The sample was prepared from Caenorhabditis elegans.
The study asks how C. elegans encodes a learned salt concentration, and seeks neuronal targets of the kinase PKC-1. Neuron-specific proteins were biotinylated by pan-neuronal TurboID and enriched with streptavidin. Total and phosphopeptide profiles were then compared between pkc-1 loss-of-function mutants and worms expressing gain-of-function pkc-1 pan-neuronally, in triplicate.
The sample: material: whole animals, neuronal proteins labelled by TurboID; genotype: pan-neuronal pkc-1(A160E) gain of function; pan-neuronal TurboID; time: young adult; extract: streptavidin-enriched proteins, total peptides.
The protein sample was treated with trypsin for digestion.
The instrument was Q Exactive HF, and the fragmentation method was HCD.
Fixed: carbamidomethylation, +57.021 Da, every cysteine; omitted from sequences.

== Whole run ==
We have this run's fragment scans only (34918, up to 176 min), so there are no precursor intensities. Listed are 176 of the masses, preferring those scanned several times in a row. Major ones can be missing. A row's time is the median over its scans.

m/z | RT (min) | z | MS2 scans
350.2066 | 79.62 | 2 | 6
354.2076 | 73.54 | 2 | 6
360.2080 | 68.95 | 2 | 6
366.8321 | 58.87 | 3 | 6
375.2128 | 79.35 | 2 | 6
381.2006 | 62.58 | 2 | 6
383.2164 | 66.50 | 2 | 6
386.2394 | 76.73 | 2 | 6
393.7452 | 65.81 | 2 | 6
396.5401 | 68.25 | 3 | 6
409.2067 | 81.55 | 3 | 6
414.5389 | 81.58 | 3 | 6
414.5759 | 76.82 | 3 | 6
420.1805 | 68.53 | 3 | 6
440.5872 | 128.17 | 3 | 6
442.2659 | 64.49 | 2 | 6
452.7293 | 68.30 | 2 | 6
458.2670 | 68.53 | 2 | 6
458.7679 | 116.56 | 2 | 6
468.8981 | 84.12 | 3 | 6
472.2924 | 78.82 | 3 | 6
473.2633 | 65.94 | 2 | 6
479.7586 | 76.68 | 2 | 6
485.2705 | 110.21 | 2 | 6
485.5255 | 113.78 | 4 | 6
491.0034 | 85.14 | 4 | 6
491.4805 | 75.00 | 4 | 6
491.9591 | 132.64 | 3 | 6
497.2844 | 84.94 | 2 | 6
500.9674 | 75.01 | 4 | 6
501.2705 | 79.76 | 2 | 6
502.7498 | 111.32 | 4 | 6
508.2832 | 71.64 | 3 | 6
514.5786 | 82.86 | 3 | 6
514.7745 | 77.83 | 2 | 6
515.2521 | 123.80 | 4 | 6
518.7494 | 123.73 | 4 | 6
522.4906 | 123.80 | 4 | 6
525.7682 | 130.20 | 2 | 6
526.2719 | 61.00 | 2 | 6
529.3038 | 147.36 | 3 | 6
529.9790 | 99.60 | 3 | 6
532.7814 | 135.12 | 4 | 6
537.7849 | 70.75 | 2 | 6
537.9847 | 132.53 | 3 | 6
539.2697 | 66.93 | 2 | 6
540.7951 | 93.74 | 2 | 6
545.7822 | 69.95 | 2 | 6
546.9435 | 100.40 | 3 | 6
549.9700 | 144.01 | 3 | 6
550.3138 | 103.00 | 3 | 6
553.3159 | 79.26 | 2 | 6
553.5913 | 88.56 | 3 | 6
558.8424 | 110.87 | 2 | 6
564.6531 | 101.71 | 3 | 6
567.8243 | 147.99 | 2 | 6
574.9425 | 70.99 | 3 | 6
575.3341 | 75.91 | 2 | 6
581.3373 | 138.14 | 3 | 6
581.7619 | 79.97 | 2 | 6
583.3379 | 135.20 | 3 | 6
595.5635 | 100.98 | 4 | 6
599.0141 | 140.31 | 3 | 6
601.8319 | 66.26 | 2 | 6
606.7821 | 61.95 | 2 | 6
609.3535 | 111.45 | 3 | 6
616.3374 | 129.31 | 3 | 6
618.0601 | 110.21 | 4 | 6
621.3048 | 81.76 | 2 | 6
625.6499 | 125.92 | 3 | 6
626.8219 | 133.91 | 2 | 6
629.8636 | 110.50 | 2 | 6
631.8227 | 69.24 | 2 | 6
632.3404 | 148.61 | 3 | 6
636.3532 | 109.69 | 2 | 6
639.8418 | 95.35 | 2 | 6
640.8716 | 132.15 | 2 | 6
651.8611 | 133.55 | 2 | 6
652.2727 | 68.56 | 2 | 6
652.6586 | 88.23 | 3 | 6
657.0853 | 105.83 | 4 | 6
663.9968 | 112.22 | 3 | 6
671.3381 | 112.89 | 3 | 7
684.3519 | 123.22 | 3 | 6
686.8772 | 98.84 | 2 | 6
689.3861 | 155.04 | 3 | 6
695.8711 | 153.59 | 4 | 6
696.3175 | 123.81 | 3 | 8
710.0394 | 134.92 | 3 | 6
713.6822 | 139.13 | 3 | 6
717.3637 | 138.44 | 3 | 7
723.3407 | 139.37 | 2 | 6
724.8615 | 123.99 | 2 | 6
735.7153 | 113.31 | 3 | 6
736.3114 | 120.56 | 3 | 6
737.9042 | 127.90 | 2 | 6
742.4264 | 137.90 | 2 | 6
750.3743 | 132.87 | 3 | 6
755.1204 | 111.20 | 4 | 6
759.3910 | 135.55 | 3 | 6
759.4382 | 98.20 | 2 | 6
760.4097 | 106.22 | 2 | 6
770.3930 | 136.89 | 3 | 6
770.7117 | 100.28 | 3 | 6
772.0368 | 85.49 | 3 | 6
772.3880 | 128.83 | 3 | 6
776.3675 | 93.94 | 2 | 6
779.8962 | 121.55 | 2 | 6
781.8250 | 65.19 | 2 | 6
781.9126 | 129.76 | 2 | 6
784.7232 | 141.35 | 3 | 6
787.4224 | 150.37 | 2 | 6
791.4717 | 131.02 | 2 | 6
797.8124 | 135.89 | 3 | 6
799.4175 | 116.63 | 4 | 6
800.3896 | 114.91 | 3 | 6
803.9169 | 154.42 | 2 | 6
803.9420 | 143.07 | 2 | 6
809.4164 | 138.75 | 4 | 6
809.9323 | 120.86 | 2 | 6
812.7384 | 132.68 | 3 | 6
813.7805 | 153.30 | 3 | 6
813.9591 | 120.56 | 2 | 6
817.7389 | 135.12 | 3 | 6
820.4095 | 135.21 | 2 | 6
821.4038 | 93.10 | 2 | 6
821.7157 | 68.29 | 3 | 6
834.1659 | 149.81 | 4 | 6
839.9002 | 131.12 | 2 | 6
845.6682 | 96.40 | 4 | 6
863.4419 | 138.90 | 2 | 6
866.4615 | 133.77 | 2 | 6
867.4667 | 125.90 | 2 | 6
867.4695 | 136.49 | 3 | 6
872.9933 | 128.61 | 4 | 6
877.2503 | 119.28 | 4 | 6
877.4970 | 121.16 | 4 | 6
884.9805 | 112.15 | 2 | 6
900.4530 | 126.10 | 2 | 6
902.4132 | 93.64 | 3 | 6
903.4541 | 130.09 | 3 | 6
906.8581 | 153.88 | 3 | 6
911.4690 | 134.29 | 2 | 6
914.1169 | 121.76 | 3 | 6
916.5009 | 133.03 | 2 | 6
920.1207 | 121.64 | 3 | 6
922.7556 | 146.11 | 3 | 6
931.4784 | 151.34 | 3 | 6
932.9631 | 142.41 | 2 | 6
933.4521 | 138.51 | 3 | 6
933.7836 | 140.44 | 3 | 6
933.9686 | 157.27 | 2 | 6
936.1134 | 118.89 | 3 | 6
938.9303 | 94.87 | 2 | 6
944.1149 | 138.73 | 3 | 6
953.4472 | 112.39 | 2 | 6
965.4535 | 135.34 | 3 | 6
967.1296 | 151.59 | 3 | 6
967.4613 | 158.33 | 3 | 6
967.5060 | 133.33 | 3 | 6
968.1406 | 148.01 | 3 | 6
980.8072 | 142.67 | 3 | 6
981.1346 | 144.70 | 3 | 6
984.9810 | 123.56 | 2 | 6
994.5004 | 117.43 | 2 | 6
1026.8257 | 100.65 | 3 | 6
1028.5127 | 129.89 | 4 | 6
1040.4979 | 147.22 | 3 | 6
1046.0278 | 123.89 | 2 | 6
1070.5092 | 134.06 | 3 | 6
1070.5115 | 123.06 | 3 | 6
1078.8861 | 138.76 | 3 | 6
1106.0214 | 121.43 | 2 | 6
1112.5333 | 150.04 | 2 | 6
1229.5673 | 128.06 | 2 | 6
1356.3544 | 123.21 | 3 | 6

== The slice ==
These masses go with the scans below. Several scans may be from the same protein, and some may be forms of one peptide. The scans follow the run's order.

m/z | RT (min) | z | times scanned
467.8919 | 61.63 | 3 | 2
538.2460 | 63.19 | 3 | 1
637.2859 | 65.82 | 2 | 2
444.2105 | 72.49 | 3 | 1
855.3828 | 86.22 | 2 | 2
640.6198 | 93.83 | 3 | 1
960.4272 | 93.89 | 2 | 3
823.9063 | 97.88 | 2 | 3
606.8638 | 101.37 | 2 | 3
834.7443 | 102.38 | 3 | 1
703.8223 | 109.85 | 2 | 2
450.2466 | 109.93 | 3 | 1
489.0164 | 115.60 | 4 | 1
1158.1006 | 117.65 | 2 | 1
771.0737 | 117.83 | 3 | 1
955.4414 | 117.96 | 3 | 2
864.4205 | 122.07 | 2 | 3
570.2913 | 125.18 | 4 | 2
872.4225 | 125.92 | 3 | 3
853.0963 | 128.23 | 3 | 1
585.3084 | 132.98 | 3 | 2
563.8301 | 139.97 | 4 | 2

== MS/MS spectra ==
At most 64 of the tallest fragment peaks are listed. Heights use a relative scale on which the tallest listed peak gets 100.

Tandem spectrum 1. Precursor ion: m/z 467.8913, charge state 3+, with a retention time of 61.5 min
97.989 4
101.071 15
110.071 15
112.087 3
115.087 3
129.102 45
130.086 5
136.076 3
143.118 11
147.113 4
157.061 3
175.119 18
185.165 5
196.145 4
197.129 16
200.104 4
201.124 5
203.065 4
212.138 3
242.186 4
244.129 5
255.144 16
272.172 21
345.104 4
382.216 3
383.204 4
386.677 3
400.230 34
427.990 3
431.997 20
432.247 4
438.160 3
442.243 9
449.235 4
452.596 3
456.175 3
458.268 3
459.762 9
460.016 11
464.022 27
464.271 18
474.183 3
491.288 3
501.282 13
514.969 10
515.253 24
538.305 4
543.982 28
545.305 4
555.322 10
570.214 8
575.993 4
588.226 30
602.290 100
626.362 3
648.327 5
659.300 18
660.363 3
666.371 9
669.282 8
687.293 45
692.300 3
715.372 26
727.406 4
Fragment matches: y1 (175.119); y2 (272.172); y3 (400.230); y4 (515.253); y5 (602.290); y6 (715.372); b2 (244.129); b4 (474.183); b6 (588.226); b7 (687.293); y2-NH3 (255.144); y3-NH3 (383.204); b4-H2O (456.175); b6-H2O (570.214); b7-H2O (669.282); a7 (659.300); int(IS) (201.124); int(SD) (203.065); int(DDGG) (345.104); immonium Q (101.071); immonium R-NH3 (112.087)
Potential peptides:
1. KDDDGGVISDQPR - 99%
Source protein: Synaptosomal-associated protein (ric-4, O62414)

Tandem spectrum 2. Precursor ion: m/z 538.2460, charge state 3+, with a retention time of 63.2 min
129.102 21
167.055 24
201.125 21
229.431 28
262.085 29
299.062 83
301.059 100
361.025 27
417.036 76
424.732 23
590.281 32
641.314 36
Fragment matches: y7 2+ (424.732); y10 2+ (590.281); b2 (262.085)
Potential peptides:
1. M(+15.99)NATTDDSLESTRR - 60%
Source protein: Synaptosomal-associated protein (ric-4, O62414), if the peptide is right

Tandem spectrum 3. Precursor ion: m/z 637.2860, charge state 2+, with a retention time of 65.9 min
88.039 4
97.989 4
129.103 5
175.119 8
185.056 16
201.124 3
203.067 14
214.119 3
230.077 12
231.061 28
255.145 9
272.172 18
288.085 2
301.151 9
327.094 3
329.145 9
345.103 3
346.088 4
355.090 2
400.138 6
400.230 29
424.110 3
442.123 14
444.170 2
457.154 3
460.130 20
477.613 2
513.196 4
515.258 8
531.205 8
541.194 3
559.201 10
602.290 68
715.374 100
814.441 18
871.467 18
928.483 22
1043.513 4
Compared with scan 1, this peptide measures about 128.09 Da lighter. The peaks in common include scan 1's y1, y2, y3, y4, y5 and y6. Shifted by that mass: scan 1's b4 to 346.088 (b3 here), b6 to 460.130 (b5 here), b7 to 559.201 (b6 here).
Fragment matches: y1 (175.119); y2 (272.172); y3 (400.230); y4 (515.258); y5 (602.290); y6 (715.374); y7 (814.441); y8 (871.467); y9 (928.483); y10 (1043.513); b2 (231.061); b3 (346.088); b5 (460.130); b6 (559.201); y2-NH3 (255.145); b5-H2O (442.123); b6-H2O (541.194); a1 (88.039); a2 (203.067); a6 (531.205); int(IS) (201.124); int(GGV) (214.119); int(DGG) (230.077); int(DDG) (288.085); int(DGGV) (329.145); int(DDGG) (345.103)
Potential peptides:
1. DDDGGVISDQPR - 99%
Source protein: Synaptosomal-associated protein (ric-4, O62414)

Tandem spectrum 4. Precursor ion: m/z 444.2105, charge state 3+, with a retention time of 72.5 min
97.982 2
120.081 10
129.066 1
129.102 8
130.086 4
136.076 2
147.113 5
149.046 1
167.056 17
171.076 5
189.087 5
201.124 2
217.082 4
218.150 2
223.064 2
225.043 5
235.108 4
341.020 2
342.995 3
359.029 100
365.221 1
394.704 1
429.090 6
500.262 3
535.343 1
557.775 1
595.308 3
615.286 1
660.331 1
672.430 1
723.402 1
Fragment matches: y1 (147.113); y2 (218.150); y3 (365.221); y5 (595.308); y6 (723.402); y8 2+ (500.262); y9 2+ (557.775); y10 2+ (615.286); b2 (217.082); y1-H2O (129.102); y1-NH3 (130.086); y2-NH3 (201.124); a2 (189.087); immonium F (120.081)
Potential peptides:
1. TDDFEKTEFAK - 99%
Source protein: Synaptosomal-associated protein (ric-4, O62414)

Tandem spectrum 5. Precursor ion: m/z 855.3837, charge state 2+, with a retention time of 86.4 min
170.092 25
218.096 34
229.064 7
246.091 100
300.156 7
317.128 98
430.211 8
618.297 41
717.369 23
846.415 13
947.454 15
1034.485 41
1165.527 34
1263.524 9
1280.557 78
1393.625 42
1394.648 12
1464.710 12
Fragment matches: y5 (618.297); y6 (717.369); y7 (846.415); y8 (947.454); y9 (1034.485); y10 (1165.527); y11 (1280.557); y12 (1393.625); b2 (246.091); b3 (317.128); b4 (430.211); y11-NH3 (1263.524); b2-NH3 (229.064); a2 (218.096); int(AID) (300.156)
Potential peptides:
1. NMAIDMSTEVSNQNR - 99%
Source protein: Synaptosomal-associated protein (ric-4, O62414)

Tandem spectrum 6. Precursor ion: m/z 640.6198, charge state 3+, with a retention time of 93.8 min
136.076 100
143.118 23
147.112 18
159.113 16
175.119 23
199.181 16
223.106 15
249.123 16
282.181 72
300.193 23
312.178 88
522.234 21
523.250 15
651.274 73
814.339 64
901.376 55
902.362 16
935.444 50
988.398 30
Fragment matches: y1 (175.119); y4 (522.234); y5 (651.274); y6 (814.339); y7 (901.376); y8 (988.398); b3 (300.193); y16-NH3 2+ (902.362); b3-H2O (282.181); a2 (159.113); immonium Y (136.076)
Potential peptides:
1. VSLIGSCTNSSYEDMTR - 90%
Source protein: Probable aconitate hydratase, mitochondrial (aco-2, P34455)

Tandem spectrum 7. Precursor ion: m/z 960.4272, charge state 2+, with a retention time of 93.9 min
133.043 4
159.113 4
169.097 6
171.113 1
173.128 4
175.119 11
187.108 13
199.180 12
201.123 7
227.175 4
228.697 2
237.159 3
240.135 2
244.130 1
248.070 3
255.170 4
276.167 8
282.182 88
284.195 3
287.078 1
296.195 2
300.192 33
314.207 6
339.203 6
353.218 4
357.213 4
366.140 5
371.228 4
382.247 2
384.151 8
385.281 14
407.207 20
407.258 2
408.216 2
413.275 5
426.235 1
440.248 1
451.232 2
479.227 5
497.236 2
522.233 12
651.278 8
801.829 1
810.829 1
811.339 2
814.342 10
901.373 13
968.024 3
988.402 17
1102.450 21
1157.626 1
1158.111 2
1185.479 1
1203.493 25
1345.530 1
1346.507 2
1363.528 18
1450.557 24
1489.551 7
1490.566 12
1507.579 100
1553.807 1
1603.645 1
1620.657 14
The same neutral mass as scan 6, at another charge and at about the same time. Shared peaks include scan 6's b3, y1, y4, y5, y6, y7 and y8.
Fragment matches: y1 (175.119); y2 (276.167); y3 (407.207); y4 (522.233); y5 (651.278); y6 (814.342); y7 (901.373); y8 (988.402); y9 (1102.450); y10 (1203.493); y11 (1363.528); y12 (1450.557); y13 (1507.579); y14 (1620.657); y14 2+ (810.829); b2 (187.108); b3 (300.192); b4 (413.275); y10-H2O (1185.479); y11-NH3 (1346.507); y13-NH3 (1490.566); y14-NH3 (1603.645); y14-H2O 2+ (801.829); b2-H2O (169.097); b3-H2O (282.182); a2 (159.113); a4 (385.281); int(IG) (171.113); int(SL-CO) (173.128); int(LI-CO) (199.180); int(SL) (201.123); int(LI) (227.175); int(SC) (248.070); int(LIG) (284.195); int(SLI-H2O) (296.195); int(SLI) (314.207); int(SLIG) (371.228); immonium C(cam) (133.043)
Potential peptides:
1. VSLIGSCTNSSYEDMTR - 99%
Source protein: Probable aconitate hydratase, mitochondrial (aco-2, P34455)

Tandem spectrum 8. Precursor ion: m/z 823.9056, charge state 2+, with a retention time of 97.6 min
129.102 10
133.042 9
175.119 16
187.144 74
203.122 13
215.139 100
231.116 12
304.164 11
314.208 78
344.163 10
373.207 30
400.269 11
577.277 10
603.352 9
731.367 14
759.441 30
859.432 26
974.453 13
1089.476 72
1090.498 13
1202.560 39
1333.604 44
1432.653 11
Fragment matches: y1 (175.119); y2 (304.164); y6 (731.367); y7 (859.432); y8 (974.453); y9 (1089.476); y10 (1202.560); y11 (1333.604); y12 (1432.653); b2 (215.139); b3 (314.208); a2 (187.144); int(VM-CO) (203.122); int(VM) (231.116)
Potential peptides:
1. TLVMLDDQGEQLER - 99%
Source protein: Synaptosomal-associated protein (ric-4, O62414)

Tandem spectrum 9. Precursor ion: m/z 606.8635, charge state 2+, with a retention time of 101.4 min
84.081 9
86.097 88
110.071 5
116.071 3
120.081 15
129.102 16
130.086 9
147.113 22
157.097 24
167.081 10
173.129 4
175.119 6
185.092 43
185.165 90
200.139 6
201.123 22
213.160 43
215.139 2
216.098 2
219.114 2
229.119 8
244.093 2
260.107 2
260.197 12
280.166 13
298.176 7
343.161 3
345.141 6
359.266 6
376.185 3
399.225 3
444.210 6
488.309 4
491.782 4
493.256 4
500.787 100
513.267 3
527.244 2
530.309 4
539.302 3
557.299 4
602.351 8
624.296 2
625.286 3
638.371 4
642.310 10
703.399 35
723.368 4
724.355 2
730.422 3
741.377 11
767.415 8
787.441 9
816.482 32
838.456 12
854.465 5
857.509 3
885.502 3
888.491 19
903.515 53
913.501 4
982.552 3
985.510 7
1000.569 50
Fragment matches: y1 (147.113); y2 (260.197); y3 (359.266); y4 (488.309); y5 (602.351); y6 (703.399); y7 (816.482); y8 (903.515); y9 (1000.569); y9 2+ (500.787); b2 (213.160); b8 (854.465); y1-H2O (129.102); y1-NH3 (130.086); y8-H2O (885.502); y9-H2O (982.552); y9-H2O 2+ (491.782); a2 (185.165); int(PS-CO) (157.097); int(PS-H2O) (167.081); int(SI-CO) (173.129); int(PS) (185.092); int(SI) (201.123); int(IT) (215.139); int(TN) (216.098); int(EV) (229.119); int(NE) (244.093); int(LPS-H2O) (280.166); int(LPS) (298.176); int(NEV) (343.161); int(TNE) (345.141); int(PSIT) (399.225); int(TNEV) (444.210); int(PSITN) (513.267); int(PSITNE) (642.310); immonium K-NH3 (84.081); immonium L/I (86.097)
Potential peptides:
1. VLPSITNEVLK - 99%
Source protein: Mitochondrial prohibitin complex protein 1 (phb-1, Q9BKU4)

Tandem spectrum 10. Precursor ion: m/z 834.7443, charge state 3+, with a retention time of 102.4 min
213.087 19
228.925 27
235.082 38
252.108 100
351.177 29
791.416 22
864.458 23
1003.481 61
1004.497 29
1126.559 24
Fragment matches: y6 (791.416); y8 (1003.481); b2 (252.108); b3 (351.177); b8 (864.458); b2-NH3 (235.082); int(PD) (213.087)
Potential peptides:
1. NHVSIAELYETELPDKEQCVK - 90%
Source protein: Alpha-soluble NSF attachment protein (snap-1, Q18921)

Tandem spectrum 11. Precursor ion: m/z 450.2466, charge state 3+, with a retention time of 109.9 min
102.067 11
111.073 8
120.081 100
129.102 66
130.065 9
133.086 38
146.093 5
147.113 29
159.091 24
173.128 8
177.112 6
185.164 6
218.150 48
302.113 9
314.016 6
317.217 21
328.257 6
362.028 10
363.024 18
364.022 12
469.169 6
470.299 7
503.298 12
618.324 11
Fragment matches: y1 (147.113); y2 (218.150); y3 (317.217); y4 (503.298); y5 (618.324); b4 (470.299); y1-H2O (129.102); int(DW) (302.113); immonium F (120.081); immonium W (159.091)
Potential peptides:
1. LKLDNFDWVAK - 99%
Source protein: ATPase family AAA domain-containing protein 3 (atad-3, Q20748)

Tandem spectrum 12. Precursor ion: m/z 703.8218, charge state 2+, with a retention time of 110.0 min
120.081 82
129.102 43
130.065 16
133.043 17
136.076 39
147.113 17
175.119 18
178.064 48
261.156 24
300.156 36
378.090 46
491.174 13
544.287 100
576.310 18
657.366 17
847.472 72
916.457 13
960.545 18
Fragment matches: y1 (147.113); y2 (261.156); y4 (544.287); y5 (657.366); b3 (378.090); b4 (491.174); y1-H2O (129.102); a1 (133.043)
Potential peptides:
1. CCGLCVLPWNK - 99%
Source protein: Synaptosomal-associated protein (ric-4, O62414)

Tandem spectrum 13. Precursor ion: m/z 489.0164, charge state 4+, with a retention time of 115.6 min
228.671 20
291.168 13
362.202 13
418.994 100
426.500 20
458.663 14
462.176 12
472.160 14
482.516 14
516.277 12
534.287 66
Fragment matches: y3 (291.168); y4 (362.202); y6 (534.287); y6-H2O (516.277)
Potential peptides:
1. AKDLNKEVFNFLATAGSK - 60%
Source protein: Probable aconitate hydratase, mitochondrial (aco-2, P34455), if the peptide is right

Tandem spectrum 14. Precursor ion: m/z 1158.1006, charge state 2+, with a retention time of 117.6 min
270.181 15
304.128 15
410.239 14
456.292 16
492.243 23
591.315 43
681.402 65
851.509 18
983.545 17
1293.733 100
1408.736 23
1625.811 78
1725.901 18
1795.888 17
Fragment matches: y4 (456.292); y7 (681.402); y9 (851.509); y13 (1293.733); y16 (1625.811); b3 (270.181); b6 (591.315)
Potential peptides:
1. VVAYSAVGCDPTIMGIGPAPAIR - 90%
Source protein: 3-ketoacyl-CoA thiolase, mitochondrial (acaa-2, O45552)

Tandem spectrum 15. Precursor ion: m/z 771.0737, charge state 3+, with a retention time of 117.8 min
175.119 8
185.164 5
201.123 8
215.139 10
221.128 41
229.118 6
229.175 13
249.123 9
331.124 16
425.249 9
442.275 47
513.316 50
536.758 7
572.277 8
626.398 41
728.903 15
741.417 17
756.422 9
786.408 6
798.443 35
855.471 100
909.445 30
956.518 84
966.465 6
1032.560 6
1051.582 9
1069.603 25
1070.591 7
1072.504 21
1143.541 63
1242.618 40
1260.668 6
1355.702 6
Fragment matches: y1 (175.119); y4 (442.275); y5 (513.316); y6 (626.398); y7 (741.417); y8 (798.443); y9 (855.471); y10 (956.518); y11 (1069.603); b2 (201.123); b9 (909.445); b10 (1072.504); b10 2+ (536.758); b11 (1143.541); b11 2+ (572.277); b12 (1242.618); b13 (1355.702); y4-NH3 (425.249); y11-H2O (1051.582); int(LT) (215.139); int(LD) (229.118); int(TGGD) (331.124)
Potential peptides:
1. SLAQHSGLDYAVLTGGDIAPLGR - 99%
Source protein: ATPase family AAA domain-containing protein 3 (atad-3, Q20748)

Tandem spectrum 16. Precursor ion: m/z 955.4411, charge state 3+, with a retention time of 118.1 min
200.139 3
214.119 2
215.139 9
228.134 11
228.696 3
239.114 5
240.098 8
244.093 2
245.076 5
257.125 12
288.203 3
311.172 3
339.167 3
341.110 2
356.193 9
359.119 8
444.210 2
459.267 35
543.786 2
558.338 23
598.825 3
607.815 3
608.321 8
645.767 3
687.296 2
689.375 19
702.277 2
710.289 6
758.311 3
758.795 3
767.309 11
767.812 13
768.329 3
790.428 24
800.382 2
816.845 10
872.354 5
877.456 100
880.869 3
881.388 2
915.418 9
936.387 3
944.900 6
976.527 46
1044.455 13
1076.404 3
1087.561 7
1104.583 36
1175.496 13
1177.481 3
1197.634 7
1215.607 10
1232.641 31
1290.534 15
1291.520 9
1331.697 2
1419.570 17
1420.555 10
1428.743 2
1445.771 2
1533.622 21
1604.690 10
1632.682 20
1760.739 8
Fragment matches: y2 (288.203); y4 (459.267); y5 (558.338); y6 (689.375); y7 (790.428); y8 (877.456); y9 (976.527); y10 (1104.583); y11 (1232.641); y12 (1331.697); b2 (215.139); b4 (444.210); b7 (800.382); b8 (915.418); b9 (1044.455); b10 (1175.496); b11 (1290.534); b11 2+ (645.767); b12 (1419.570); b12 2+ (710.289); b13 (1533.622); b13 2+ (767.309); b14 (1632.682); b14 2+ (816.845); b15 (1760.739); b15 2+ (880.869); b16 2+ (944.900); y10-NH3 (1087.561); y10-H2O 2+ (543.786); y11-NH3 (1215.607); y11-H2O 2+ (607.815); y13-NH3 (1428.743); b3-H2O (311.172); b13-H2O 2+ (758.311); b13-NH3 2+ (758.795); b15-NH3 2+ (872.354); b16-NH3 2+ (936.387); a14 (1604.690); int(VQ-CO) (200.139); int(NV) (214.119); int(VQ) (228.134); int(EN) (244.093); int(ED) (245.076); int(QQ) (257.125); int(DEN-H2O) (341.110); int(VQQ) (356.193); int(DEN) (359.119); b13 2+ M+1 (767.812)
Potential peptides:
1. ITNDAREDEMDENVQQVSTMVGNLR - 99%
Source protein: Synaptosomal-associated protein (ric-4, O62414)

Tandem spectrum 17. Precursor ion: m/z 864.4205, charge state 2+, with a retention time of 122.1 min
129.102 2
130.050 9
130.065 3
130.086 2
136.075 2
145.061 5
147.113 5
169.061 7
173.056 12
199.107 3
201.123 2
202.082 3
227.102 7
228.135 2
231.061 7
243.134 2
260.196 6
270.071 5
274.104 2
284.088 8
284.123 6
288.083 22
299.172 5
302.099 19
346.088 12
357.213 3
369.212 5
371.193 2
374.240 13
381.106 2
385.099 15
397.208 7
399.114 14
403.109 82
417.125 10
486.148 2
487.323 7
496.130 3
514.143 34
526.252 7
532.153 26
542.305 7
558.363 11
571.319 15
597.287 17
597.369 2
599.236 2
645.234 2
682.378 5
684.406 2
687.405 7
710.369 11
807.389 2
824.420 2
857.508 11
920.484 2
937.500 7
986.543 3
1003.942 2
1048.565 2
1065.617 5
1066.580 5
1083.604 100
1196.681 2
Fragment matches: y1 (147.113); y2 (260.196); y3 (374.240); y4 (487.323); y5 (558.363); y6 (687.405); y8 (857.508); y9 (986.543); y10 (1083.604); y10 2+ (542.305); y11 (1196.681); b1 (130.050); b3 (302.099); b4 (417.125); b5 (532.153); b6 (645.234); y1-H2O (129.102); y1-NH3 (130.086); y3-NH3 (357.213); y10-NH3 (1066.580); b2-H2O (169.061); b3-H2O (284.088); b4-H2O (399.114); b5-H2O (514.143); a3 (274.104); int(GD-CO) (145.061); int(GD) (173.056); int(PE-CO) (199.107); int(PE) (227.102); int(IN) (228.135); int(DD) (231.061); int(LE) (243.134); int(PEG) (284.123); int(GDD) (288.083); int(AIN) (299.172); int(DDD) (346.088); int(GLEA) (371.193); int(IPEG) (397.208); int(GDDD) (403.109); int(PEGLE) (526.252); int(PEGLEA) (597.287)
Potential peptides:
1. (+42.01)-SGDDDIPEGLEAINLK - 99%
Source protein: Synaptosomal-associated protein (ric-4, O62414)

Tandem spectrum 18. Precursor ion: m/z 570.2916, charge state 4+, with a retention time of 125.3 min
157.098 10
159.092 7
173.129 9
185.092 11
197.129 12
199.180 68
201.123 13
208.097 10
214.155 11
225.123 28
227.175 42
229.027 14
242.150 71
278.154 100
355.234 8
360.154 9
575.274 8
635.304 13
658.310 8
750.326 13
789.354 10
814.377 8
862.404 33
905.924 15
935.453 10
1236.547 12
Fragment matches: y2 (278.154); y5 (635.304); y6 (750.326); y8 (935.453); y10 (1236.547); y14 2+ (862.404); y14 3+ (575.274); y15 2+ (905.924); b2 (242.150); b3 (355.234); b2-NH3 (225.123); a2 (214.155); int(SP-CO) (157.098); int(LS-CO) (173.129); int(SP) (185.092); int(LL-CO) (199.180); int(LS) (201.123); int(LL) (227.175); int(PFD) (360.154); int(PFDKWD) (789.354); immonium W (159.092)
Potential peptides:
1. LQLLSPFDKWDGKDLEDMK - 99%
Source protein: Probable aconitate hydratase, mitochondrial (aco-2, P34455)

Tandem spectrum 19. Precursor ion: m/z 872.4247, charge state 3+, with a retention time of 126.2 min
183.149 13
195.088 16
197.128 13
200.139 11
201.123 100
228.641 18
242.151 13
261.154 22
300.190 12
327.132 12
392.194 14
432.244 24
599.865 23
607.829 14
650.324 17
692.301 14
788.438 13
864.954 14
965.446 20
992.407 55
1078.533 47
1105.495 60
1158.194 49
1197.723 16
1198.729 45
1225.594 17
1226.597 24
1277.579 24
Fragment matches: y2 (261.154); y3 (392.194); y6 (692.301); y9 (992.407); y10 (1105.495); y12 (1277.579); b2 (195.088); b6 (650.324); b9 (965.446); b10 (1078.533); b11 (1225.594); int(IS) (201.123); b11 M+1 (1226.597)
Potential peptides:
1. GHLDNISNNLFLTAINADNGEMNK - 90%
Source protein: Probable aconitate hydratase, mitochondrial (aco-2, P34455)

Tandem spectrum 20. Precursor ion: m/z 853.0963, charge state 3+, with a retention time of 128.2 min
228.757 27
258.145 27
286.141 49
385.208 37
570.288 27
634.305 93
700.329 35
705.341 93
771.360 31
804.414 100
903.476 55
Fragment matches: y6 (634.305); y7 (705.341); y8 (804.414); y9 (903.476); b3 (286.141); b4 (385.208); b6 (570.288); a3 (258.145)
Potential peptides:
1. DGLVNAGNASGISDGAAALVVAGEDSVK - 90%
Source protein: 3-ketoacyl-CoA thiolase, mitochondrial (acaa-2, O45552)

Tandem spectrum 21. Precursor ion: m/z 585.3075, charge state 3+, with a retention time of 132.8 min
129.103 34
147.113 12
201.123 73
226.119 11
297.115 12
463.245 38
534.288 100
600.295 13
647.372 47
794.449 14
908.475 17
Fragment matches: y1 (147.113); y5 (463.245); y6 (534.288); y7 (647.372); y8 (794.449); y9 (908.475); b5 (600.295); y1-H2O (129.103); a2 (201.123)
Potential peptides:
1. DLNKEVFNFLATAGSK - 90%
Source protein: Probable aconitate hydratase, mitochondrial (aco-2, P34455)

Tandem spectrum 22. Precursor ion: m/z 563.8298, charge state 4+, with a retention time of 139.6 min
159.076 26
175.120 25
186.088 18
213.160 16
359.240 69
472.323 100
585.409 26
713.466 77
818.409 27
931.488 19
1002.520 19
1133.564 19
Fragment matches: y1 (175.120); y3 (359.240); y4 (472.323); y5 (585.409); y7 (713.466); int(TG) (159.076); int(IV) (213.160)
Potential peptides:
1. KKEDPINSIVSGGLTGALLAIR - 60%
Source protein: Probable mitochondrial import inner membrane translocase subunit tim-17B.1 (timm-17B.1, O44477), if the peptide is right

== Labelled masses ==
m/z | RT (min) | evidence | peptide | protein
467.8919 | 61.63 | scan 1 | KDDDGGVISDQPR | ric-4
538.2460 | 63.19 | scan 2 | M(+15.99)NATTDDSLESTRR (uncertain) | ric-4, if the peptide is right
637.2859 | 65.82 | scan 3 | DDDGGVISDQPR | ric-4
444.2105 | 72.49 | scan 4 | TDDFEKTEFAK | ric-4
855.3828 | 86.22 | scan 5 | NMAIDMSTEVSNQNR | ric-4
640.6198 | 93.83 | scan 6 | VSLIGSCTNSSYEDMTR | aco-2
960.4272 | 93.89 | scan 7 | VSLIGSCTNSSYEDMTR | aco-2
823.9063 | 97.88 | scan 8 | TLVMLDDQGEQLER | ric-4
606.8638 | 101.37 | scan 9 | VLPSITNEVLK | phb-1
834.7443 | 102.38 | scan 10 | NHVSIAELYETELPDKEQCVK | snap-1
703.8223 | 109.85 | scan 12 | CCGLCVLPWNK | ric-4
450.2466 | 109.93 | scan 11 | LKLDNFDWVAK | atad-3
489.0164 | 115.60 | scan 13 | AKDLNKEVFNFLATAGSK (uncertain) | aco-2, if the peptide is right
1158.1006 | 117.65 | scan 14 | VVAYSAVGCDPTIMGIGPAPAIR | acaa-2
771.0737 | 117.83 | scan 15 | SLAQHSGLDYAVLTGGDIAPLGR | atad-3
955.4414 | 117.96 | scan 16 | ITNDAREDEMDENVQQVSTMVGNLR | ric-4
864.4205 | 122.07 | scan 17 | (+42.01)-SGDDDIPEGLEAINLK | ric-4
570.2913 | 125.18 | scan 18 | LQLLSPFDKWDGKDLEDMK | aco-2
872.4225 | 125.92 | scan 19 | GHLDNISNNLFLTAINADNGEMNK | aco-2
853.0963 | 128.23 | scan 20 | DGLVNAGNASGISDGAAALVVAGEDSVK | acaa-2
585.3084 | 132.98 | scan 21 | DLNKEVFNFLATAGSK | aco-2
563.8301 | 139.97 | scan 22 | KKEDPINSIVSGGLTGALLAIR (uncertain) | timm-17B.1, if the peptide is right

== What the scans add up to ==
- Scans 1, 3, 4, 5, 8, 12, 16 and 17: 8 peptides of Synaptosomal-associated protein (ric-4, O62414). These scans cover residues 2-17, 46-59, 84-105, 109-121 and 139-178 of its 207 residues. Scan 2 may belong here too.
- Scans 6, 7, 18, 19 and 21: 4 peptides of Probable aconitate hydratase, mitochondrial (aco-2, P34455). These scans cover residues 142-157, 376-392, 559-577 and 602-625 of its 777 residues. Scan 13 may belong here too.
- Scans 11 and 15: 2 peptides of ATPase family AAA domain-containing protein 3 (atad-3, Q20748). These scans cover residues 361-383 and 503-513 of its 595 residues.
- Scans 14 and 20: 2 peptides of 3-ketoacyl-CoA thiolase, mitochondrial (acaa-2, O45552). These scans cover residues 240-267 and 277-299 of its 394 residues.